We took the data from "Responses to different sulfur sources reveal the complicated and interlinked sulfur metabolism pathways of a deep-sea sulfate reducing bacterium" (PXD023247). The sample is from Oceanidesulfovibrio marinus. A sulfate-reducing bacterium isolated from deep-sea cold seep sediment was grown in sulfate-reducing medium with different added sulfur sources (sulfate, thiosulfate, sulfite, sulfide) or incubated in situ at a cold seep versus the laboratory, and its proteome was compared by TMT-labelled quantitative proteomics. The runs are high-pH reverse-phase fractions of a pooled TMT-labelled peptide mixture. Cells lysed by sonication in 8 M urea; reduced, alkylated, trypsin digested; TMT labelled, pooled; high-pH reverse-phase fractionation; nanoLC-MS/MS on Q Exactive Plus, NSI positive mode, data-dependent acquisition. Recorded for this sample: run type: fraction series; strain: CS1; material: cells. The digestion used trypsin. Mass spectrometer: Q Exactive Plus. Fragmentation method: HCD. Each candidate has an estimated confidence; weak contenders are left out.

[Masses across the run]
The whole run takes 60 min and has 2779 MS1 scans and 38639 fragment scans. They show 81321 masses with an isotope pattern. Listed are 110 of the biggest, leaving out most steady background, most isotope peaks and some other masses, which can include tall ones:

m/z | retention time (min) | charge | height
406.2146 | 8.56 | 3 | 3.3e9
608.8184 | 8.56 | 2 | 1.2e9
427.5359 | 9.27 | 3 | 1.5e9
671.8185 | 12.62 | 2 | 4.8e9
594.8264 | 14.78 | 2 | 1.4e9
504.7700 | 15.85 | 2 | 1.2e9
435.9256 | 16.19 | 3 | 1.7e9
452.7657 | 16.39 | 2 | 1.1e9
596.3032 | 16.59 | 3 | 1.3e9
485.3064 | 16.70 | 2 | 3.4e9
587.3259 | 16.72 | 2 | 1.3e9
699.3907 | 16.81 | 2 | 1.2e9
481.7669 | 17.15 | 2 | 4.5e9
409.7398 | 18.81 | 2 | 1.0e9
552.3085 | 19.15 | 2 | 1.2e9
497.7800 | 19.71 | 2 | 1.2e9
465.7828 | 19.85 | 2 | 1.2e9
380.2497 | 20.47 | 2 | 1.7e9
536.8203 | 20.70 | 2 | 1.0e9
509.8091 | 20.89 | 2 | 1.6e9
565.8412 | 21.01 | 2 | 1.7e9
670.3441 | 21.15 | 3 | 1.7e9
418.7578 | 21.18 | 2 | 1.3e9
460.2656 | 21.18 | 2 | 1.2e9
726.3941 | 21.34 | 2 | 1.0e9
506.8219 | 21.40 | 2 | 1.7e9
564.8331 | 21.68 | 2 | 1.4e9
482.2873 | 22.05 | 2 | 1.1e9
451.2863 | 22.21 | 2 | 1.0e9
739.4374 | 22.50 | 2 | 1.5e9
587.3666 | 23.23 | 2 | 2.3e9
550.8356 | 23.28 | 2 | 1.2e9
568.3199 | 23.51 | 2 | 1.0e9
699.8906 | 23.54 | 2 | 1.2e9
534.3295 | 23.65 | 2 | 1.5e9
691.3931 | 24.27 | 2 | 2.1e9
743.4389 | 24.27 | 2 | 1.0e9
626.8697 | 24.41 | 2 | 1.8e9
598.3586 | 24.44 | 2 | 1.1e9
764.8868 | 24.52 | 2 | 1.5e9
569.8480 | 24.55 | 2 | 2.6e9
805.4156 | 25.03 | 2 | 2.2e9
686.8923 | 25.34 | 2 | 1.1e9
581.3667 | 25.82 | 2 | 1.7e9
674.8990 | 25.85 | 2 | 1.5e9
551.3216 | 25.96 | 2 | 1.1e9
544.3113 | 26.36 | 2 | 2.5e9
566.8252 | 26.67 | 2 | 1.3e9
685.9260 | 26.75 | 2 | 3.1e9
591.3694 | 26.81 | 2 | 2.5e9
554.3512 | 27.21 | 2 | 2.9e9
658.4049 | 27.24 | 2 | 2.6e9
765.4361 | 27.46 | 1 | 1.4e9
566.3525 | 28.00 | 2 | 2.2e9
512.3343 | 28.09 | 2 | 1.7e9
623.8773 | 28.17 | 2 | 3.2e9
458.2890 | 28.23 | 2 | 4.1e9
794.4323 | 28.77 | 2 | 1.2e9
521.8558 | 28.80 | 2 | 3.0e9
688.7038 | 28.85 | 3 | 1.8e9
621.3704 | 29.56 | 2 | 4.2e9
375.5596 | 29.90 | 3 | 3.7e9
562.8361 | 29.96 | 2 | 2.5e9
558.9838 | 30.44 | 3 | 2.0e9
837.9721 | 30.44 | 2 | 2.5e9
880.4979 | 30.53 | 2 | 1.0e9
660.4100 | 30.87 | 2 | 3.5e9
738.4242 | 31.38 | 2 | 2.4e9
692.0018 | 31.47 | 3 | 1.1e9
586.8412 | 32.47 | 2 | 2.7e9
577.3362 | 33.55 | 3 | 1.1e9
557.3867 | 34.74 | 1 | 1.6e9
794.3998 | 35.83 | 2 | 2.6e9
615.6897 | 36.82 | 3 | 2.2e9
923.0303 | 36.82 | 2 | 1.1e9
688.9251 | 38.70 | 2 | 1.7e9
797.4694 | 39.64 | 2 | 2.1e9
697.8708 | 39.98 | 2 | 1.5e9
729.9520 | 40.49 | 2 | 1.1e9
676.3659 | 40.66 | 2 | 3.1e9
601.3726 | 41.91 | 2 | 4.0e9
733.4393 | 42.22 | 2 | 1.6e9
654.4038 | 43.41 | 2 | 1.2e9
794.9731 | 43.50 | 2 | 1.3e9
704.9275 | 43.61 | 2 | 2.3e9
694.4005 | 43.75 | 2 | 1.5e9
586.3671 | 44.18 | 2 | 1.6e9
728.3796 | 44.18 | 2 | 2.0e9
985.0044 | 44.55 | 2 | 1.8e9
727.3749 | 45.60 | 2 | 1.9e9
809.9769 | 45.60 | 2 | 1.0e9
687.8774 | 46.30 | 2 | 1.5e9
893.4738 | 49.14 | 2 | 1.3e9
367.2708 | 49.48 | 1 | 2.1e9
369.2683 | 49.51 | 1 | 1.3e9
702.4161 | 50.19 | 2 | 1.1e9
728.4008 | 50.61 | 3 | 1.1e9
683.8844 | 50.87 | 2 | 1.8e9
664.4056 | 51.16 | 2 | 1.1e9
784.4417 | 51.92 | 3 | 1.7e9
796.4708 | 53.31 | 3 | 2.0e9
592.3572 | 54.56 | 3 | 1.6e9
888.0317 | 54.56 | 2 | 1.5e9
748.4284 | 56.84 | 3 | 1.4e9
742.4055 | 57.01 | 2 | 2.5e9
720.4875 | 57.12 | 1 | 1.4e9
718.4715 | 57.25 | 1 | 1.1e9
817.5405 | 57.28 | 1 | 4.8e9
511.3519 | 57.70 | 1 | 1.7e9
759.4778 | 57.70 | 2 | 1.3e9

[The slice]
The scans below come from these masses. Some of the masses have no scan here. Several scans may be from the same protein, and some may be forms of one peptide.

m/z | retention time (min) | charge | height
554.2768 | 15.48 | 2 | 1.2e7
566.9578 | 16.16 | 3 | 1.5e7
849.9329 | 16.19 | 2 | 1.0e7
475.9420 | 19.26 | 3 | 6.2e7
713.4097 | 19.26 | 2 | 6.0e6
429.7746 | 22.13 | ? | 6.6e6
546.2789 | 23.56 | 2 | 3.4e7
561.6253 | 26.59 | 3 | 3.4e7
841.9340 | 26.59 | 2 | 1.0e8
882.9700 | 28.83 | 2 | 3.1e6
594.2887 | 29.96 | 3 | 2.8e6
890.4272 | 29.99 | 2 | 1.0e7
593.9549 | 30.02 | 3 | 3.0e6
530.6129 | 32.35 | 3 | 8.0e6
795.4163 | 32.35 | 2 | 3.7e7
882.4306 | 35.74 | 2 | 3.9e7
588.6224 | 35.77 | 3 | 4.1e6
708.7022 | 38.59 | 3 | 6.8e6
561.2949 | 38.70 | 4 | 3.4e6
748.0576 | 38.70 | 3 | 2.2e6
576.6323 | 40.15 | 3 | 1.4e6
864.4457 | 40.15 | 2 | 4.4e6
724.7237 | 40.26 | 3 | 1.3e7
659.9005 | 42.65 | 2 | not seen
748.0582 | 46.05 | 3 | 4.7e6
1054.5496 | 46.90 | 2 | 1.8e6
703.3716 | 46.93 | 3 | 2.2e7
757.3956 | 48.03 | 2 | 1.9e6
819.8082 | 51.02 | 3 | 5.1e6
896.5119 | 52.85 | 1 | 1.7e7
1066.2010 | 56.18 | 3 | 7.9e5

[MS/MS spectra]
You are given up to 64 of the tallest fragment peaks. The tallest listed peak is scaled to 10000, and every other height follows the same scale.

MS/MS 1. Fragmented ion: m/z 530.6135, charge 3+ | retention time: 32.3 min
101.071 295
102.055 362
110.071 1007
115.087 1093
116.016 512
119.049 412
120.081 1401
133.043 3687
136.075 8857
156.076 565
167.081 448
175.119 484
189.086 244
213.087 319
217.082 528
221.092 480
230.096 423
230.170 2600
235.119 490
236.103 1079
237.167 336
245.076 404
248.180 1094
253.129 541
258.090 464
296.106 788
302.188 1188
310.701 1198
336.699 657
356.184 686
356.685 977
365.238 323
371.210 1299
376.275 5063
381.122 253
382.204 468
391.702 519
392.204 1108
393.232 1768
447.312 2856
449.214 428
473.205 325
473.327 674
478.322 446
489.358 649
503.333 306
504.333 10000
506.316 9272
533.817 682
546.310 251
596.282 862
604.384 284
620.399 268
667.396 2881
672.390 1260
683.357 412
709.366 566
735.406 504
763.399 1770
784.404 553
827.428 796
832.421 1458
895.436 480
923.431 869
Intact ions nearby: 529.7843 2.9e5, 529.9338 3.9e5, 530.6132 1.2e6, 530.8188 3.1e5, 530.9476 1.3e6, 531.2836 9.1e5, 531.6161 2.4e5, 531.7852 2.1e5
Peptide candidates: {"[TMT6plex]-YLPC[Carbamidomethyl]C[Carbamidomethyl]YGAK[TMT6plex]": "very high"}
Assignments:
376.275 → y1
447.312 → y2
504.333 → y3
667.396 → y4
827.428 → y5
393.232 → b1
506.316 → b2
763.399 → b4
923.431 → b5
365.238 → a1
478.322 → a2
735.406 → a4
895.436 → a5
221.092 → int YG
230.096 → int PC[Carbamidomethyl]-28
258.090 → int PC[Carbamidomethyl]
381.122 → int C[Carbamidomethyl]YG
133.043 → immonium C(cam)
136.075 → immonium Y
230.170 → cleaved tag

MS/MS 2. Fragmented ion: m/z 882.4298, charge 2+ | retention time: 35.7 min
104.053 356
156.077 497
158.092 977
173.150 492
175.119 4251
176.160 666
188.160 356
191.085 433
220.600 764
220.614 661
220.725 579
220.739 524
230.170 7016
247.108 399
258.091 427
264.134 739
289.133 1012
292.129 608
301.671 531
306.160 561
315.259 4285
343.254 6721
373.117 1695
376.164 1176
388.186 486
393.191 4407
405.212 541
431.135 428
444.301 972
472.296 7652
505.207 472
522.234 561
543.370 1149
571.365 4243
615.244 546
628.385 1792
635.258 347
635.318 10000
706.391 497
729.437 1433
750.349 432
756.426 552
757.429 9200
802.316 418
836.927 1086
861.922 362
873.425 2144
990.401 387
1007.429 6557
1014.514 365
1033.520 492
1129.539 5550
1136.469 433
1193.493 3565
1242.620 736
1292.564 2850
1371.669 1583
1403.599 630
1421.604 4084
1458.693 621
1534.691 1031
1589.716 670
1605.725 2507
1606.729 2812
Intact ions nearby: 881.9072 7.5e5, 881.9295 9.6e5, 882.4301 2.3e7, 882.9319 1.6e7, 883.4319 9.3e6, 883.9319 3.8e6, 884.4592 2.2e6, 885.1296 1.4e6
Peptide candidates: {"[TMT6plex]-IEVGEPC[Carbamidomethyl]DIESMR": "very high"}
Assignments:
175.119 → y1
306.160 → y2
393.191 → y3
522.234 → y4
635.318 → y5
750.349 → y6
1007.429 → y8
1136.469 → y9
1193.493 → y10
1292.564 → y11
1421.604 → y12
343.254 → b1
472.296 → b2
571.365 → b3
628.385 → b4
757.429 → b5
1014.514 → b7
1129.539 → b8
1242.620 → b9
1371.669 → b10
1458.693 → b11
158.092 → y1-17
289.133 → y2-17
376.164 → y3-17
505.207 → y4-17
990.401 → y8-17
1403.599 → y12-18
315.259 → a1
444.301 → a2
543.370 → a3
729.437 → a5
873.425 → precursor-18^2+
258.091 → int PC[Carbamidomethyl]
373.117 → int PC[Carbamidomethyl]D
615.244 → int PC[Carbamidomethyl]DIE
104.053 → immonium M
230.170 → cleaved tag

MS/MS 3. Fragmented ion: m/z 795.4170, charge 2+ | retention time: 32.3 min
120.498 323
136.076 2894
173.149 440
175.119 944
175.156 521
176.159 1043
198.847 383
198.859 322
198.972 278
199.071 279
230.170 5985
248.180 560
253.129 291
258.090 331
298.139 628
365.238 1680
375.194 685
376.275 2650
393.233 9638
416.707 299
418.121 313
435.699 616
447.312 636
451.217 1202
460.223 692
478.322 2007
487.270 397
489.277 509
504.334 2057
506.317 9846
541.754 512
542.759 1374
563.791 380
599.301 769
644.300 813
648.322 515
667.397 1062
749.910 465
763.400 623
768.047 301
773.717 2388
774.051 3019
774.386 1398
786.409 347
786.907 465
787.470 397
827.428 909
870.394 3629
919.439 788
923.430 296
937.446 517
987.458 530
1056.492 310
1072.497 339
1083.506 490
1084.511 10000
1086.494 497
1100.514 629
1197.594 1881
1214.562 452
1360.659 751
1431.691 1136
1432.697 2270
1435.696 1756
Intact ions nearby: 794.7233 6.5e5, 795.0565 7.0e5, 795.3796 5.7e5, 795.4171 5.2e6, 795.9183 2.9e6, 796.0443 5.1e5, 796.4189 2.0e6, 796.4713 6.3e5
The same neutral mass as scan 1, at another charge and at about the same time. Recurring here: scan 1's b2, b4, b5, y1, y2, y3, y4 and y5.
Peptide candidates: {"[TMT6plex]-YLPC[Carbamidomethyl]C[Carbamidomethyl]YGAK[TMT6plex]": "very high"}
Assignments:
376.275 → y1
447.312 → y2
504.334 → y3
667.397 → y4
827.428 → y5
987.458 → y6
1084.511 → y7
542.759 → y7^2+
1197.594 → y8
599.301 → y8^2+
393.233 → b1
506.317 → b2
763.400 → b4
923.430 → b5
1086.494 → b6
1214.562 → b8
365.238 → a1
478.322 → a2
786.409 → precursor-18^2+
786.907 → precursor-17^2+
258.090 → int PC[Carbamidomethyl]
418.121 → int PC[Carbamidomethyl]C[Carbamidomethyl]
136.076 → immonium Y
230.170 → cleaved tag
Further peaks fit a co-eluting peptide: [TMT6plex]-M[Oxidation]DGVTTSYVESVPEGPDAER (3+, m/z 795.38): y1 175.119, y6 644.300, b4 648.322, y8 870.394, b7 937.446, y10 1056.492, b8 1100.514

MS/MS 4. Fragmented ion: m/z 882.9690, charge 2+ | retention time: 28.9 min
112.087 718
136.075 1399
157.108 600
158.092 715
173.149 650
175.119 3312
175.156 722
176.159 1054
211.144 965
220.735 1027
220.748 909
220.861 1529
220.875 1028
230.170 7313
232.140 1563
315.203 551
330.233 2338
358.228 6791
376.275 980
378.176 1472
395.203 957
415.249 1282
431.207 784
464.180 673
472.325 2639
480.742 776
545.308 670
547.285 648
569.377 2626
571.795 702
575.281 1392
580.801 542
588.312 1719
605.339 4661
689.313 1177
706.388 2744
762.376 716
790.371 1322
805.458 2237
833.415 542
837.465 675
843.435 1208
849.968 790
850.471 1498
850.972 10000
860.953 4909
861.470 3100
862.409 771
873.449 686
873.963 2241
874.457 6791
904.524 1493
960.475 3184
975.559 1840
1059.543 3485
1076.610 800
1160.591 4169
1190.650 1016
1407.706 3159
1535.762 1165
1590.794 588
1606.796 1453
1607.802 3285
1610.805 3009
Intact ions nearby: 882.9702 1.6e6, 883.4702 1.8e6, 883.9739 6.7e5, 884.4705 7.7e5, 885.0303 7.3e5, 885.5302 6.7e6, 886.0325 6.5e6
Peptide candidates: {"[TMT6plex]-QGC[Carbamidomethyl]NTAVVTPLYGR": "very high"}
Assignments:
175.119 → y1
232.140 → y2
395.203 → y3
605.339 → y5
706.388 → y6
805.458 → y7
904.524 → y8
975.559 → y9
1076.610 → y10
1190.650 → y11
1407.706 → y13
358.228 → b1
415.249 → b2
575.281 → b3
790.371 → b5
960.475 → b7
1059.543 → b8
1160.591 → b9
157.108 → y1-18
158.092 → y1-17
378.176 → y3-17
588.312 → y5-17
330.233 → a1
547.285 → a3
762.376 → a5
873.963 → precursor-18^2+
874.457 → precursor-17^2+
211.144 → int PL
112.087 → immonium R-17
136.075 → immonium Y
230.170 → cleaved tag

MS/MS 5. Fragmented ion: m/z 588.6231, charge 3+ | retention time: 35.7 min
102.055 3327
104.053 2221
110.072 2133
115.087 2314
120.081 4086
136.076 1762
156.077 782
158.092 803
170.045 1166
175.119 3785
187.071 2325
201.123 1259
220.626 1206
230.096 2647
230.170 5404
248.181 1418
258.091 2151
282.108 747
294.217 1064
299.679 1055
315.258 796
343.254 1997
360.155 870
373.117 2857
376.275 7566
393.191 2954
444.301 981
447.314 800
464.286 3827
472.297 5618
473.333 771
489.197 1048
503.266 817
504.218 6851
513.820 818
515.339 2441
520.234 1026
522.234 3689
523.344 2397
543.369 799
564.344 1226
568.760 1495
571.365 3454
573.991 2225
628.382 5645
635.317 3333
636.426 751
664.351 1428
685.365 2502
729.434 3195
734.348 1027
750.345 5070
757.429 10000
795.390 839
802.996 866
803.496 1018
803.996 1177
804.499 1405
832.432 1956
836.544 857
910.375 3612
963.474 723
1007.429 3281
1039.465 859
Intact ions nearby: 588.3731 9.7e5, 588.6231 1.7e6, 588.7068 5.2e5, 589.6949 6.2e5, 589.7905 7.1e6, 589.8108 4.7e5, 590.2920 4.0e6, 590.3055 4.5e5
Same neutral mass as scan 2, in a different charge state and at about the same time. The peaks in common include that scan's b4, b5, y1, y3, y4, y5, y6 and y8.
Peptide candidates: {"[TMT6plex]-IEVGEPC[Carbamidomethyl]DIESMR": "very high"}
Assignments:
175.119 → y1
393.191 → y3
522.234 → y4
635.317 → y5
750.345 → y6
910.375 → y7
1007.429 → y8
504.218 → y8^2+
343.254 → b1
472.297 → b2
571.365 → b3
628.382 → b4
757.429 → b5
158.092 → y1-17
315.258 → a1
444.301 → a2
543.369 → a3
729.434 → a5
187.071 → int GE
230.096 → int PC[Carbamidomethyl]-28
258.091 → int PC[Carbamidomethyl]
373.117 → int PC[Carbamidomethyl]D
102.055 → immonium E
104.053 → immonium M
230.170 → cleaved tag

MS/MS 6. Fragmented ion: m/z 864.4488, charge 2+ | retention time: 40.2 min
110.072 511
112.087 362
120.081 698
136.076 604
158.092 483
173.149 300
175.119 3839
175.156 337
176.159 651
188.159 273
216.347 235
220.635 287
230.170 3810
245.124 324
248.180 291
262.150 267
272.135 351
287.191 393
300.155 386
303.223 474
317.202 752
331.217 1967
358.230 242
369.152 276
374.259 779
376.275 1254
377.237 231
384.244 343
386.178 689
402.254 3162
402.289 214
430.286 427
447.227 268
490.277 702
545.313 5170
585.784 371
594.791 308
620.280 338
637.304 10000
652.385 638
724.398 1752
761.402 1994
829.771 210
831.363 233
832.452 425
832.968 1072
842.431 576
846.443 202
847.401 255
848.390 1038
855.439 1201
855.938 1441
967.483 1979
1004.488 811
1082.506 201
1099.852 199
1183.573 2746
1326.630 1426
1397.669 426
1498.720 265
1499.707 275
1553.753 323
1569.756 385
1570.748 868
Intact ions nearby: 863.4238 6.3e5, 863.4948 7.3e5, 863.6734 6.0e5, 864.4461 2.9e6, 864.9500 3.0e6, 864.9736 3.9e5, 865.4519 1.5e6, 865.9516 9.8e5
Peptide candidates: {"[TMT6plex]-TAPFDGADTTFLSR": "very high"}
Assignments:
175.119 → y1
262.150 → y2
724.398 → y6
967.483 → y9
1082.506 → y10
1326.630 → y12
1397.669 → y13
331.217 → b1
402.254 → b2
761.402 → b5
1004.488 → b8
1553.753 → b13
158.092 → y1-17
245.124 → y2-17
384.244 → b2-18
303.223 → a1
374.259 → a2
855.439 → precursor-18^2+
112.087 → immonium R-17
120.081 → immonium F
230.170 → cleaved tag
855.938 → precursor-18^2+ isotope

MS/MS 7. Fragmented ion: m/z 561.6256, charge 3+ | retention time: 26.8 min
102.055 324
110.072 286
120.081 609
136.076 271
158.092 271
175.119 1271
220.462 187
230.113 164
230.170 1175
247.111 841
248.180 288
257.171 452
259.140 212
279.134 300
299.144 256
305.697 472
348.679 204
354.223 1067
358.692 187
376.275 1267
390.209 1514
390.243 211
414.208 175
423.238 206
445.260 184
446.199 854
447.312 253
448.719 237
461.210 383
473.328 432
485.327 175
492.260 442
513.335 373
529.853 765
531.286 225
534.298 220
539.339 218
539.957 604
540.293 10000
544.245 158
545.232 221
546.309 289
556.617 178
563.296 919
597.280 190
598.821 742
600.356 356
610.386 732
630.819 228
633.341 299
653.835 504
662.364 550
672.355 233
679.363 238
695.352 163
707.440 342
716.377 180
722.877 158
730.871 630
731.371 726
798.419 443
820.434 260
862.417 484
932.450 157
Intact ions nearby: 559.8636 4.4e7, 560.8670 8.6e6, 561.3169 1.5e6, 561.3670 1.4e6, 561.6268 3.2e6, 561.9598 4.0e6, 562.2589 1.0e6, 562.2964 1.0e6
Peptide candidates: {"[TMT6plex]-SQTSTESAVASVMR": "high"}
Assignments:
175.119 → y1
492.260 → y4
563.296 → y5
662.364 → y6
820.434 → y8
445.260 → b2
546.309 → b3
633.341 → b4
158.092 → y1-17
358.692 → y7-17^2+
716.377 → b5-18
932.450 → b7-18
102.055 → immonium E
230.170 → cleaved tag
Further peaks fit a co-eluting peptide: [TMT6plex]-ALADM[Oxidation]DLPPHK[TMT6plex] (3+, m/z 561.32): y1 376.275, b3 485.327, y2 513.335, b4 600.356, y3 610.386, y4 707.440, b6 862.417

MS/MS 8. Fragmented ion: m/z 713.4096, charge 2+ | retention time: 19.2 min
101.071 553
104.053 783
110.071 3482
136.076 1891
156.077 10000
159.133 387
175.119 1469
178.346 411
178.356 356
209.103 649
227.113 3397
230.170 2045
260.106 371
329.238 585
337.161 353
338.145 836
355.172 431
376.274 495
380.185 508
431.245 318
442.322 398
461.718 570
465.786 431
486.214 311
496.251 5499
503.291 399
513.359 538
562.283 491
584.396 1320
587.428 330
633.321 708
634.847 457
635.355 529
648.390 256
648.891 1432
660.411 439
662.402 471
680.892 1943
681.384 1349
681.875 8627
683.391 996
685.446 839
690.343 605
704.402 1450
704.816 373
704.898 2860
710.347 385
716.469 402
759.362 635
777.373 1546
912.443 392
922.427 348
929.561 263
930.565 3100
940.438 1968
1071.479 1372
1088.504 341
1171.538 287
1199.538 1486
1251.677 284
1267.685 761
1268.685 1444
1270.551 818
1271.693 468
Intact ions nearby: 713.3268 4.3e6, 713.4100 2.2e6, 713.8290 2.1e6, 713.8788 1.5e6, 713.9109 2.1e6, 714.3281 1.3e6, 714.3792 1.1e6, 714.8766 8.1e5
Peptide candidates: {"[TMT6plex]-K[TMT6plex]EVDFSSR": "high"}
Assignments:
175.119 → y1
496.251 → y4
710.347 → y6
587.428 → b1
716.469 → b2
930.565 → b4
465.786 → b4^2+
704.402 → precursor-18^2+
704.898 → precursor-17^2+
230.170 → cleaved tag

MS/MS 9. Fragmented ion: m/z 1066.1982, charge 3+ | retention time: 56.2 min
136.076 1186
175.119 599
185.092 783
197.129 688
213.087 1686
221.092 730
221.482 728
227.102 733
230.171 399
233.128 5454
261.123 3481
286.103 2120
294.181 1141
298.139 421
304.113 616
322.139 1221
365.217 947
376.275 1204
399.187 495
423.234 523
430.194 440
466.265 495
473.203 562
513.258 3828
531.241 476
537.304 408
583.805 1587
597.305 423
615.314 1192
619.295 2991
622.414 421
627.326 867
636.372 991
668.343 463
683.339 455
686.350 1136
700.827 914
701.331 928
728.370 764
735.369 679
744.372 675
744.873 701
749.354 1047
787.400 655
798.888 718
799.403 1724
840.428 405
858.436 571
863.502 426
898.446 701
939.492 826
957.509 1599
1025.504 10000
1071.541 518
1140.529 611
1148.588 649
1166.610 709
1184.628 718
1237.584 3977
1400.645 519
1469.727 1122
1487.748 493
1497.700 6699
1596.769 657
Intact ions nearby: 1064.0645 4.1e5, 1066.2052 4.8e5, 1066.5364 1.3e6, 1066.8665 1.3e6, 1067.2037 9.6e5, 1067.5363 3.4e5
Peptide candidates: {"YGTPPVATAVGGLSDTIVPYPDPEATGFTFR": "very high"}
Assignments:
175.119 → y1
423.234 → y3
627.326 → y5
728.370 → y6
799.403 → y7
1025.504 → y9
513.258 → y9^2+
1140.529 → y10
1237.584 → y11
619.295 → y11^2+
1400.645 → y12
700.827 → y12^2+
1497.700 → y13
749.354 → y13^2+
1596.769 → y14
798.888 → y14^2+
221.092 → b2
322.139 → b3
615.314 → b6
686.350 → b7
787.400 → b8
858.436 → b9
957.509 → b10
1071.541 → b12
1184.628 → b13
1487.748 → b16
597.305 → b6-18
668.343 → b7-18
840.428 → b9-18
939.492 → b10-18
1166.610 → b13-18
1469.727 → b16-18
185.092 → int PD-28
197.129 → int PV
213.087 → int PD
227.102 → int PE
233.128 → int PY-28
261.123 → int PY
286.103 → int SDT-18
294.181 → int PPV
298.139 → int PEA
304.113 → int SDT
365.217 → int PPVA
399.187 → int PEAT
466.265 → int PPVAT
473.203 → int PYPD
537.304 → int PPVATA
136.076 → immonium Y
701.331 → y12^2+ isotope

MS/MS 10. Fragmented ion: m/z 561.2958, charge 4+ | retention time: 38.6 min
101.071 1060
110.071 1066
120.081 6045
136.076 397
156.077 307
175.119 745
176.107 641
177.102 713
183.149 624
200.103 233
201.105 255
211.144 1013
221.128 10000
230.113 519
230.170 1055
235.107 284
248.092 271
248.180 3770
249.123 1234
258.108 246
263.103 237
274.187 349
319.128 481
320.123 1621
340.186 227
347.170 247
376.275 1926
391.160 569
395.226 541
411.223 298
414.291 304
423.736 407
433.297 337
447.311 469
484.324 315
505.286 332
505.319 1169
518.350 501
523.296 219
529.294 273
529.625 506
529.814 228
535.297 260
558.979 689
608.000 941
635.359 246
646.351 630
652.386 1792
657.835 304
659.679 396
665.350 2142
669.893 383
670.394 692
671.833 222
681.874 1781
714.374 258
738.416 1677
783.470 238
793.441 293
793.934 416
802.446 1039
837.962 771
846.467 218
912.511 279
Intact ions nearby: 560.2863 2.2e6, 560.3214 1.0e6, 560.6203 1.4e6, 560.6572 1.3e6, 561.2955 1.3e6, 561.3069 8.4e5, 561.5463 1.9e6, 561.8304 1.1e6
Peptide candidates: {"[TMT6plex]-TFGDFAQLASEGHFEK[TMT6plex]": "high"}
Assignments:
376.275 → y1
505.319 → y2
652.386 → y3
395.226 → y4^2+
846.467 → y5
423.736 → y5^2+
635.359 → y3-17
714.374 → y11-18^2+
320.123 → int FGD
347.170 → int FAQ
391.160 → int GDFA
101.071 → immonium Q
110.071 → immonium H
120.081 → immonium F
230.170 → cleaved tag

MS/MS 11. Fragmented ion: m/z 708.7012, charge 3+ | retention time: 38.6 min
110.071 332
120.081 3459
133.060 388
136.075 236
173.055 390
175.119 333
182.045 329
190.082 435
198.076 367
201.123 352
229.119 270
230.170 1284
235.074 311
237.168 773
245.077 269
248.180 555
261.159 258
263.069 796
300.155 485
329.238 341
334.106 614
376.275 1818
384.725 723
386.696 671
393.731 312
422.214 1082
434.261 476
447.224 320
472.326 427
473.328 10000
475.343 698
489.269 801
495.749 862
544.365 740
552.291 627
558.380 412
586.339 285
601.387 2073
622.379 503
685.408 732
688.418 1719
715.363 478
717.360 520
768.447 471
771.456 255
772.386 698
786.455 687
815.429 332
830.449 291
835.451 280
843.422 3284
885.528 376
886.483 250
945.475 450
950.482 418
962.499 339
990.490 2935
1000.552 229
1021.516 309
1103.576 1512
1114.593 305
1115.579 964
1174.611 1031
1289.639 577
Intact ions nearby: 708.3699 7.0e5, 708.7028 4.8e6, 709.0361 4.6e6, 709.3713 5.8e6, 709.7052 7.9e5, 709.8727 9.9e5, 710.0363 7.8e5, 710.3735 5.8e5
Peptide candidates: {"[TMT6plex]-VC[Carbamidomethyl]PEGAFLADM[Oxidation]SGAPK[TMT6plex]": "very high"}
Assignments:
376.275 → y1
473.328 → y2
237.168 → y2^2+
544.365 → y3
601.387 → y4
688.418 → y5
835.451 → y6
950.482 → y7
1021.516 → y8
329.238 → b1
489.269 → b2
715.363 → b4
772.386 → b5
843.422 → b6
990.490 → b7
1103.576 → b8
1174.611 → b9
1289.639 → b10
771.456 → y6-64
886.483 → y7-64
815.429 → a6
962.499 → a7
235.074 → int M[Oxidation]S
261.159 → int FL
263.069 → int DM[Oxidation]
300.155 → int LAD
334.106 → int ADM[Oxidation]
447.224 → int FLAD
120.081 → immonium F
230.170 → cleaved tag

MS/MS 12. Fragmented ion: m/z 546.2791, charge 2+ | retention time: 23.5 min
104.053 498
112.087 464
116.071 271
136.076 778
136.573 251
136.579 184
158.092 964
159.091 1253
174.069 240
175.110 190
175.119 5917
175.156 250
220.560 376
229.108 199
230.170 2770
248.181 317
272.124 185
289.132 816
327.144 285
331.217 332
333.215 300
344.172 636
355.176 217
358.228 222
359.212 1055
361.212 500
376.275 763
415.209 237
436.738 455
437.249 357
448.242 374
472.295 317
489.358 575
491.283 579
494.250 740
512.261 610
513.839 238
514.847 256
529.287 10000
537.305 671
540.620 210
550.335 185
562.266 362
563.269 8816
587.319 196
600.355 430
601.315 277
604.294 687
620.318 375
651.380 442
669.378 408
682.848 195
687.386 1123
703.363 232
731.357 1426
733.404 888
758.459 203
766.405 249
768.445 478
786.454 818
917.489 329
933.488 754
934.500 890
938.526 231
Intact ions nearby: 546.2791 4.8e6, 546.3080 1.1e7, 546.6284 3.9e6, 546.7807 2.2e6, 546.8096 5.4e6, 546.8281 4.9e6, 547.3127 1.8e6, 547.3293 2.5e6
Peptide candidates: {"[TMT6plex]-MSDPAWR": "high"}
Assignments:
175.119 → y1
529.287 → y4
361.212 → b1
448.242 → b2
563.269 → b3
731.357 → b5
158.092 → y1-17
344.172 → y2-17
415.209 → y3-17
512.261 → y4-17
333.215 → a1
703.363 → a5
355.176 → int PAW
104.053 → immonium M
112.087 → immonium R-17
159.091 → immonium W
230.170 → cleaved tag

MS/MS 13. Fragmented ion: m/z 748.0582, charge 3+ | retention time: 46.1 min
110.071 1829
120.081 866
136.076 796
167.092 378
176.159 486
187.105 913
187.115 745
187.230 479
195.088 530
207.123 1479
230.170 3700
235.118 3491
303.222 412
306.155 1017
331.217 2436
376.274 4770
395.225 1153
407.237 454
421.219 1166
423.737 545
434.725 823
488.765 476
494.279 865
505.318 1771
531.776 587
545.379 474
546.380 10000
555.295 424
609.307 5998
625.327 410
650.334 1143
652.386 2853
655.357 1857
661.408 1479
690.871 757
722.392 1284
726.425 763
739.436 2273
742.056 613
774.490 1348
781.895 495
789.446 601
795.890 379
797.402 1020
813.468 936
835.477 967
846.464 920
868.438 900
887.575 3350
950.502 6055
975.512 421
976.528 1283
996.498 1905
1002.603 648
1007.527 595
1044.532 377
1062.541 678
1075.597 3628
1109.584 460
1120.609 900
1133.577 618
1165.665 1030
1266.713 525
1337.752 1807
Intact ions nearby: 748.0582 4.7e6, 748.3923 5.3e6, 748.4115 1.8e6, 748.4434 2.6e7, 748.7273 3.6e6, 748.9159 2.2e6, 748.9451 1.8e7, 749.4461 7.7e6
The same neutral mass as scan 10, in a different charge state, but 7 min later. Recurring here: that scan's y1, y2, y3, y4^2+, y5 and y5^2+.
Peptide candidates: {"[TMT6plex]-TFGDFAQLASEGHFEK[TMT6plex]": "very high"}
Assignments:
376.274 → y1
505.318 → y2
652.386 → y3
789.446 → y4
395.225 → y4^2+
846.464 → y5
423.737 → y5^2+
975.512 → y6
1062.541 → y7
531.776 → y7^2+
1133.577 → y8
331.217 → b1
650.334 → b4
797.402 → b5
868.438 → b6
996.498 → b7
1109.584 → b8
795.890 → b13^2+
1044.532 → y7-18
303.222 → a1
742.056 → precursor-18^3+
110.071 → immonium H
120.081 → immonium F
230.170 → cleaved tag

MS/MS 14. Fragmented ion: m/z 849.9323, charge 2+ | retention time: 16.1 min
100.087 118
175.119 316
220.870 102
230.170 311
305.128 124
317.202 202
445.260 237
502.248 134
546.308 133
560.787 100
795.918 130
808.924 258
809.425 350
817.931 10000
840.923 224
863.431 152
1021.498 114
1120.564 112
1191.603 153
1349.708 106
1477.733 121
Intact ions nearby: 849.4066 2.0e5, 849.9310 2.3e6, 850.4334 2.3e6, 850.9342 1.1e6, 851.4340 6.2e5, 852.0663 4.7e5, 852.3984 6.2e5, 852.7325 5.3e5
Relative to scan 7, the neutral mass is about 16.00 Da heavier. Shared peaks include scan 7's b2, b3 and y1.
Peptide candidates: {"[TMT6plex]-SQTSTESAVASVM[Oxidation]R": "high"}
Assignments:
175.119 → y1
317.202 → b1
445.260 → b2
546.308 → b3
863.431 → b6
1021.498 → b8
1120.564 → b9
1191.603 → b10
305.128 → y2-17
817.931 → precursor-64^2+
840.923 → precursor-18^2+
230.170 → cleaved tag

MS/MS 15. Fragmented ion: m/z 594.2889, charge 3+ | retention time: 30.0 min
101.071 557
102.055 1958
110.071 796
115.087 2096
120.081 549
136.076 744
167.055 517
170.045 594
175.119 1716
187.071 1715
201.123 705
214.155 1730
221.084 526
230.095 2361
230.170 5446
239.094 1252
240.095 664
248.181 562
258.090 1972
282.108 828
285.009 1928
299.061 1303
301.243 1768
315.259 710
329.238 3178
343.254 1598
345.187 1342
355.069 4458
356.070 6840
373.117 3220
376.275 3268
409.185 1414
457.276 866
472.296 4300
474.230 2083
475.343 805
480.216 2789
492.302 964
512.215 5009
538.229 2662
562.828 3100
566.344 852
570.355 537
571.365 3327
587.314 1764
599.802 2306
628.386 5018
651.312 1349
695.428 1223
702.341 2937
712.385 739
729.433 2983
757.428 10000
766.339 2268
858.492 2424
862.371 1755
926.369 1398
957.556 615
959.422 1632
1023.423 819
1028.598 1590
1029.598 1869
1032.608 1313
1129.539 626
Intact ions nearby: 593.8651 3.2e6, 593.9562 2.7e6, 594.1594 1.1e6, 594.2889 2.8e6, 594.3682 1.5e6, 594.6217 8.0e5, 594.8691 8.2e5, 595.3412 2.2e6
Peptide candidates: {"[TMT6plex]-IEVGEPC[Carbamidomethyl]DIESM[Oxidation]R with an M+1 precursor": "very high"}
Assignments:
175.119 → y1
409.185 → y3
538.229 → y4
651.312 → y5
766.339 → y6
926.369 → y7
1023.423 → y8
512.215 → y8^2+
343.254 → b1
472.296 → b2
571.365 → b3
628.386 → b4
757.428 → b5
1129.539 → b8
345.187 → y3-64
474.230 → y4-64
587.314 → y5-64
702.341 → y6-64
862.371 → y7-64
959.422 → y8-64
480.216 → y8-64^2+
315.259 → a1
729.433 → a5
373.117 → int PC[Carbamidomethyl]D
102.055 → immonium E
230.170 → cleaved tag

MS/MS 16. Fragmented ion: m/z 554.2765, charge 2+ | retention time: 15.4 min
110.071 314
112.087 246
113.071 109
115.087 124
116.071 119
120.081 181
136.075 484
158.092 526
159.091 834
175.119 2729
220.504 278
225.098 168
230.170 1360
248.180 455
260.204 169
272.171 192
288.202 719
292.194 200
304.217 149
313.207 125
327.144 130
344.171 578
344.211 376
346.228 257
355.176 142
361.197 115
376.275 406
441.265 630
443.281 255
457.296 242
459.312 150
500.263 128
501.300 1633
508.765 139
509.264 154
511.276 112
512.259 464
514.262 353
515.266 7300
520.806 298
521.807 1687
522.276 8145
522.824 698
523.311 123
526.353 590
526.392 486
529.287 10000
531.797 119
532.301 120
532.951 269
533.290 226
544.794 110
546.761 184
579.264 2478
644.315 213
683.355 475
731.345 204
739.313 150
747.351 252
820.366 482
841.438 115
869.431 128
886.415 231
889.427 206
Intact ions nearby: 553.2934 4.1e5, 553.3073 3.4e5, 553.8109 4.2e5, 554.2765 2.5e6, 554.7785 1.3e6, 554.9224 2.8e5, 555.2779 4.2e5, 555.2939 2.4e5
Relative to scan 12, this peptide measures about 15.99 Da heavier. The peaks in common include scan 12's y1 and y4. Shifted by that mass: that scan's b3 to 579.264, b5 to 747.351.
Peptide candidates: {"[TMT6plex]-M[Oxidation]SDPAWR": "very high"}
Assignments:
175.119 → y1
361.197 → y2
529.287 → y4
644.315 → y5
731.345 → y6
579.264 → b3
747.351 → b5
158.092 → y1-17
344.171 → y2-17
511.276 → y4-18
512.259 → y4-17
515.266 → b3-64
683.355 → b5-64
869.431 → b6-64
522.276 → precursor-64^2+
355.176 → int PAW
112.087 → immonium R-17
159.091 → immonium W
230.170 → cleaved tag

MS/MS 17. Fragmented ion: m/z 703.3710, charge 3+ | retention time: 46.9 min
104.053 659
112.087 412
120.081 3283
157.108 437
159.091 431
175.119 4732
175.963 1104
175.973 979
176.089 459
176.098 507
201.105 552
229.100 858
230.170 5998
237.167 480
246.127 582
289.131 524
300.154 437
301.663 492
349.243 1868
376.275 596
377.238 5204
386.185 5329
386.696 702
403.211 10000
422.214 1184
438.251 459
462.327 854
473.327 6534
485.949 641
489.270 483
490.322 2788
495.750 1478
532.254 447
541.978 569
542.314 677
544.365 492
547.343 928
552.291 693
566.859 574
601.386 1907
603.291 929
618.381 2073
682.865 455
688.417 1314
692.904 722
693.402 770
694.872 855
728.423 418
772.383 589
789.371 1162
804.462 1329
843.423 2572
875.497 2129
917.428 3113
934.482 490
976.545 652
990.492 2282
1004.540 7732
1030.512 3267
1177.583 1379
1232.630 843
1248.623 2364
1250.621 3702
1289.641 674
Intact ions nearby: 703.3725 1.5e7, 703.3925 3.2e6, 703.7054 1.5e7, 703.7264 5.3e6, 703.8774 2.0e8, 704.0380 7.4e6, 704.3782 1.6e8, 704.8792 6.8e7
Against scan 11, this peptide measures about 15.99 Da lighter. The peaks in common include that scan's b7, b10, y1, y2, y2^2+, y3, y4 and y5. Moved by the same mass: scan 11's y7 to 934.482.
Peptide candidates: {"[TMT6plex]-VC[Carbamidomethyl]PEGAFLADMSGAPK[TMT6plex]": "very high"}
Assignments:
376.275 → y1
473.327 → y2
237.167 → y2^2+
544.365 → y3
601.386 → y4
688.417 → y5
934.482 → y7
489.270 → b2
772.383 → b5
843.423 → b6
990.492 → b7
1289.641 → b10
300.154 → int LAD
104.053 → immonium M
120.081 → immonium F
230.170 → cleaved tag
Further peaks fit a co-eluting peptide: [TMT6plex]-FIGAWAEPMR (2+, m/z 703.88): y1 175.119, y3 403.211, b2 490.322, y4 532.254, b3 547.343, y5 603.291, b4 618.381, y6 789.371, b5 804.462, b6 875.497, y8 917.428, b7 1004.540, y9 1030.512, b9 1232.630

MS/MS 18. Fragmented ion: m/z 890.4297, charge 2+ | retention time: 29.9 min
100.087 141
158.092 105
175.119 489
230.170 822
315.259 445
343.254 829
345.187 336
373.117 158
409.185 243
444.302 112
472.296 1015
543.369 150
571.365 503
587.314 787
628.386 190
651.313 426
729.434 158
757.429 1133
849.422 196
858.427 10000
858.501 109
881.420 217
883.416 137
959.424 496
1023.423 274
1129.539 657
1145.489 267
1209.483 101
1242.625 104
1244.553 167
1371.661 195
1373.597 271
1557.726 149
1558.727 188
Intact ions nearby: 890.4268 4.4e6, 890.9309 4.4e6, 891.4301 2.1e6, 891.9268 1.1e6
Against scan 5, this peptide measures about 16.00 Da heavier. Recurring here: scan 5's b1, b2, b3, b4, b5 and y1. Shifted by that mass: scan 5's y3 to 409.185, y5 to 651.313, y8 to 1023.423.
Peptide candidates: {"[TMT6plex]-IEVGEPC[Carbamidomethyl]DIESM[Oxidation]R": "very high"}
Assignments:
175.119 → y1
409.185 → y3
651.313 → y5
1023.423 → y8
1209.483 → y10
343.254 → b1
472.296 → b2
571.365 → b3
628.386 → b4
757.429 → b5
1129.539 → b8
1242.625 → b9
1371.661 → b10
158.092 → y1-17
345.187 → y3-64
587.314 → y5-64
959.424 → y8-64
1145.489 → y10-64
1244.553 → y11-64
1373.597 → y12-64
315.259 → a1
444.302 → a2
543.369 → a3
729.434 → a5
858.427 → precursor-64^2+
881.420 → precursor-18^2+
373.117 → int PC[Carbamidomethyl]D
230.170 → cleaved tag

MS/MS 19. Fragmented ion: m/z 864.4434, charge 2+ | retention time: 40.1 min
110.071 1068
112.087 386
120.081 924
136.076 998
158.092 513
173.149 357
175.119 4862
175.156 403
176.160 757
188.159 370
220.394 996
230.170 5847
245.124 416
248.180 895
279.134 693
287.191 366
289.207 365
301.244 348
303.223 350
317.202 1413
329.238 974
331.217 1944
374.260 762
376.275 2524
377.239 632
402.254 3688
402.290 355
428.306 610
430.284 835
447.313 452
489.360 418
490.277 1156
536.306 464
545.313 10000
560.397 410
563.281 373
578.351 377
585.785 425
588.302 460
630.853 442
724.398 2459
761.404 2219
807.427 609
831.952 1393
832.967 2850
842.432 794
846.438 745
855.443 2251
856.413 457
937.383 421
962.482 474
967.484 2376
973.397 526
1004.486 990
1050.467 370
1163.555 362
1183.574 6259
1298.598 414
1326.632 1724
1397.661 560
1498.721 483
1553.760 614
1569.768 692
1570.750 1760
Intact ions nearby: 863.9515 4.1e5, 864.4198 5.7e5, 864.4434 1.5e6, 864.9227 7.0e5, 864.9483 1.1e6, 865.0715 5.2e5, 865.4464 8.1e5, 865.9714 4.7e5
Same precursor as scan 6 and at about the same time. Shared peaks include scan 6's b5, b8, b13, y1, y6, y9, y12 and y13.
Peptide candidates: {"[TMT6plex]-TAPFDGADTTFLSR": "high"}
Assignments:
175.119 → y1
724.398 → y6
967.484 → y9
1326.632 → y12
1397.661 → y13
331.217 → b1
402.254 → b2
761.404 → b5
1004.486 → b8
1553.760 → b13
158.092 → y1-17
245.124 → y2-17
303.223 → a1
374.260 → a2
855.443 → precursor-18^2+
112.087 → immonium R-17
120.081 → immonium F
230.170 → cleaved tag

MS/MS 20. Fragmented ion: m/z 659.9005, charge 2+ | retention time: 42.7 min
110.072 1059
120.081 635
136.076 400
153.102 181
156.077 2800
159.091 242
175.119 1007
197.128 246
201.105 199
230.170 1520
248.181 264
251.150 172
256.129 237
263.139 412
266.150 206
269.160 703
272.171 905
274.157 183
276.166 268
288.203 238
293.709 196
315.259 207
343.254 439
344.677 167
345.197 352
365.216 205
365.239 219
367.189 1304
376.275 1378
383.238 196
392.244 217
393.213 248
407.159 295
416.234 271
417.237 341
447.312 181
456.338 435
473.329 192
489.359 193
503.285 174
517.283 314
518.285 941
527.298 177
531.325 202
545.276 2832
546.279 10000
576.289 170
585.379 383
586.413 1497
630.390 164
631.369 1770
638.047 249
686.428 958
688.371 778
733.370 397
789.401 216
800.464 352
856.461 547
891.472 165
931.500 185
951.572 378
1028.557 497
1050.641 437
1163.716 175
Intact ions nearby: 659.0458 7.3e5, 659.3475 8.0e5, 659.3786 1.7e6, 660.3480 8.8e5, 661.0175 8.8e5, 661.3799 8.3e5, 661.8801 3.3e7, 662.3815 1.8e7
Peptide candidates: {"[TMT6plex]-LLETPPAVIH": "very high"}
Assignments:
156.077 → y1
269.160 → y2
343.254 → b1
456.338 → b2
585.379 → b3
686.428 → b4
951.572 → b7
1050.641 → b8
1163.716 → b9
251.150 → y2-18
315.259 → a1
110.072 → immonium H
230.170 → cleaved tag

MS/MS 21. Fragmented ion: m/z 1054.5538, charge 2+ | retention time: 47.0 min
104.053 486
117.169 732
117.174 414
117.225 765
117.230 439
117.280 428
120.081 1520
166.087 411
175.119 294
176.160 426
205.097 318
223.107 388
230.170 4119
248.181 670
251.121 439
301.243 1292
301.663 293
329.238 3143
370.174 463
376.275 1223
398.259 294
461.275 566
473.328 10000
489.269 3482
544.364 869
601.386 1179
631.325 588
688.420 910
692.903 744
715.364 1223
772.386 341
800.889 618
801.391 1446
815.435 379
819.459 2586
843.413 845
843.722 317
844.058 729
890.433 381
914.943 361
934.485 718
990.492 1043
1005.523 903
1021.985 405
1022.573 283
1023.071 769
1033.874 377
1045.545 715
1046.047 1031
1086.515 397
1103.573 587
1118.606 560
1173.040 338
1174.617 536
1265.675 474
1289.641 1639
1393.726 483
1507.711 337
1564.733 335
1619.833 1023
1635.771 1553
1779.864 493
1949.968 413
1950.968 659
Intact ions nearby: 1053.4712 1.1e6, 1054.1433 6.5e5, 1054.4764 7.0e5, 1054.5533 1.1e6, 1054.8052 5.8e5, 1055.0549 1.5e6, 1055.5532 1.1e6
The same neutral mass as scan 17, in a different charge state and at about the same time. Shared peaks include that scan's b7, b10, y1, y2, y3, y4, y5 and y7.
Peptide candidates: {"[TMT6plex]-VC[Carbamidomethyl]PEGAFLADMSGAPK[TMT6plex]": "very high"}
Assignments:
376.275 → y1
473.328 → y2
544.364 → y3
601.386 → y4
688.420 → y5
819.459 → y6
934.485 → y7
1005.523 → y8
1118.606 → y9
1265.675 → y10
1393.726 → y12
1619.833 → y14
1779.864 → y15
890.433 → y15^2+
329.238 → b1
489.269 → b2
715.364 → b4
772.386 → b5
990.492 → b7
1103.573 → b8
1174.617 → b9
1289.641 → b10
1507.711 → b12
1564.733 → b13
1635.771 → b14
301.243 → a1
461.275 → a2
1045.545 → precursor-18^2+
104.053 → immonium M
120.081 → immonium F
230.170 → cleaved tag
1046.047 → precursor-18^2+ isotope

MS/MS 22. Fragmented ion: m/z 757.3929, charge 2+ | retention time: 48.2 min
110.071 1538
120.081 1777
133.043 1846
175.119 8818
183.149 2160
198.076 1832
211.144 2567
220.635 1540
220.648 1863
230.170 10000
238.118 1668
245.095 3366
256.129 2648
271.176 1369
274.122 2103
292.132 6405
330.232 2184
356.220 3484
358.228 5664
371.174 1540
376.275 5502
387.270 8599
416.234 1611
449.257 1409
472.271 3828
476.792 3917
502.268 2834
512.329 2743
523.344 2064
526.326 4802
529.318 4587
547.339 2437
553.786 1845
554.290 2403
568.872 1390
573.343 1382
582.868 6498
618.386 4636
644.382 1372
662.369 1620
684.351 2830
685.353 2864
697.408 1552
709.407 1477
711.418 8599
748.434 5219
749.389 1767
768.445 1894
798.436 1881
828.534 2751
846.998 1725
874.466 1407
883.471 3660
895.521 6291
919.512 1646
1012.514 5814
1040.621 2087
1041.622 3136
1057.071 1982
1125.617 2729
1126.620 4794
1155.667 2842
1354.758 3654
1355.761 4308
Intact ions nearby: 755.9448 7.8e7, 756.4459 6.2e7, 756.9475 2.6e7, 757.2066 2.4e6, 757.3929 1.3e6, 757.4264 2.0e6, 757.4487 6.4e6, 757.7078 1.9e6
Peptide candidates: {"[TMT6plex]-GELPAADEPLC[Carbamidomethyl]L": "high"}
Assignments:
292.132 → y2
502.268 → y4
416.234 → b2
529.318 → b3
697.408 → b5
768.445 → b6
883.471 → b7
1012.514 → b8
274.122 → y2-18
133.043 → immonium C(cam)
230.170 → cleaved tag

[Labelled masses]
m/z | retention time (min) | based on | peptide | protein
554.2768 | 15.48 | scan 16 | [TMT6plex]-M[Oxidation]SDPAWR | glgA
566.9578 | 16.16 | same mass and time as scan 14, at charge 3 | [TMT6plex]-SQTSTESAVASVM[Oxidation]R | Chemotaxis protein (A0A6P1ZGZ8)
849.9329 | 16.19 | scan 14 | [TMT6plex]-SQTSTESAVASVM[Oxidation]R | Chemotaxis protein (A0A6P1ZGZ8)
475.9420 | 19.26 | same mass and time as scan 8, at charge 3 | [TMT6plex]-K[TMT6plex]EVDFSSR | Chemotaxis protein (A0A6P1ZGZ8)
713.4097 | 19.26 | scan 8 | [TMT6plex]-K[TMT6plex]EVDFSSR | Chemotaxis protein (A0A6P1ZGZ8)
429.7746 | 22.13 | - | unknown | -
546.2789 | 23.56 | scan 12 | [TMT6plex]-MSDPAWR | glgA
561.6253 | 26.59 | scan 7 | [TMT6plex]-SQTSTESAVASVMR | Chemotaxis protein (A0A6P1ZGZ8)
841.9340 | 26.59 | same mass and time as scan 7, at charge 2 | [TMT6plex]-SQTSTESAVASVMR | Chemotaxis protein (A0A6P1ZGZ8)
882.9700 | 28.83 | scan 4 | [TMT6plex]-QGC[Carbamidomethyl]NTAVVTPLYGR | glgA
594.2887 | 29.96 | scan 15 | [TMT6plex]-IEVGEPC[Carbamidomethyl]DIESM[Oxidation]R with an M+1 precursor | 4Fe-4S ferredoxin (A0ABX6NKB0)
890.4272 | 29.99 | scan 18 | [TMT6plex]-IEVGEPC[Carbamidomethyl]DIESM[Oxidation]R | 4Fe-4S ferredoxin (A0ABX6NKB0)
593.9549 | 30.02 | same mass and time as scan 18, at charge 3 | [TMT6plex]-IEVGEPC[Carbamidomethyl]DIESM[Oxidation]R | 4Fe-4S ferredoxin (A0ABX6NKB0)
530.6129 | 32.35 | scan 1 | [TMT6plex]-YLPC[Carbamidomethyl]C[Carbamidomethyl]YGAK[TMT6plex] | glgA
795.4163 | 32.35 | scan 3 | [TMT6plex]-YLPC[Carbamidomethyl]C[Carbamidomethyl]YGAK[TMT6plex] | glgA
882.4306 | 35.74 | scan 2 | [TMT6plex]-IEVGEPC[Carbamidomethyl]DIESMR | 4Fe-4S ferredoxin (A0ABX6NKB0)
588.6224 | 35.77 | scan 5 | [TMT6plex]-IEVGEPC[Carbamidomethyl]DIESMR | 4Fe-4S ferredoxin (A0ABX6NKB0)
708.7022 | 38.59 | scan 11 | [TMT6plex]-VC[Carbamidomethyl]PEGAFLADM[Oxidation]SGAPK[TMT6plex] | 4Fe-4S ferredoxin (A0ABX6NKB0)
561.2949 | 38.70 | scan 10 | [TMT6plex]-TFGDFAQLASEGHFEK[TMT6plex] | Chemotaxis protein (A0A6P1ZGZ8)
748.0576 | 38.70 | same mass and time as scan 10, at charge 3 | [TMT6plex]-TFGDFAQLASEGHFEK[TMT6plex] | Chemotaxis protein (A0A6P1ZGZ8)
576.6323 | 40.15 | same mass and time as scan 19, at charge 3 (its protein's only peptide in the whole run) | [TMT6plex]-TAPFDGADTTFLSR | Polysaccharide deacetylase family protein (A0ABX6NAU1) (rests on one peptide)
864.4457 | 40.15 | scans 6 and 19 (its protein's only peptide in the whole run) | [TMT6plex]-TAPFDGADTTFLSR | Polysaccharide deacetylase family protein (A0ABX6NAU1) (rests on one peptide)
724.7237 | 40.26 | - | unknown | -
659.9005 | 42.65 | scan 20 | [TMT6plex]-LLETPPAVIH | glgA
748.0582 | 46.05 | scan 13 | [TMT6plex]-TFGDFAQLASEGHFEK[TMT6plex] | Chemotaxis protein (A0A6P1ZGZ8)
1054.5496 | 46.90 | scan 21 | [TMT6plex]-VC[Carbamidomethyl]PEGAFLADMSGAPK[TMT6plex] | 4Fe-4S ferredoxin (A0ABX6NKB0)
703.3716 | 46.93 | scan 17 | [TMT6plex]-VC[Carbamidomethyl]PEGAFLADMSGAPK[TMT6plex] | 4Fe-4S ferredoxin (A0ABX6NKB0)
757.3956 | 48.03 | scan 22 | [TMT6plex]-GELPAADEPLC[Carbamidomethyl]L | 4Fe-4S ferredoxin (A0ABX6NKB0)
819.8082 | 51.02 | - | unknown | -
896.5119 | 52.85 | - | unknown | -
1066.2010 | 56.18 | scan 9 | YGTPPVATAVGGLSDTIVPYPDPEATGFTFR | glgA

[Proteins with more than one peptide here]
- Scans 1, 3, 4, 9, 12, 16 and 20: 5 peptides of Glycogen synthase (glgA, A0ABX6NBJ3). These scans cover residues 37-50, 130-139, 157-163, 270-278 and 400-430 of its 486 residues.
- Scans 2, 5, 11, 15, 17, 18, 21 and 22: 3 peptides of 4Fe-4S ferredoxin (E8L03_19825, A0ABX6NKB0). These scans cover residues 43-54, 157-169 and 240-255 of its 273 residues.
- Scans 7, 8, 10, 13 and 14: 3 peptides of Chemotaxis protein (DQK91_12130, A0A6P1ZGZ8). These scans cover residues 8-23, 123-130 and 361-374 of its 482 residues.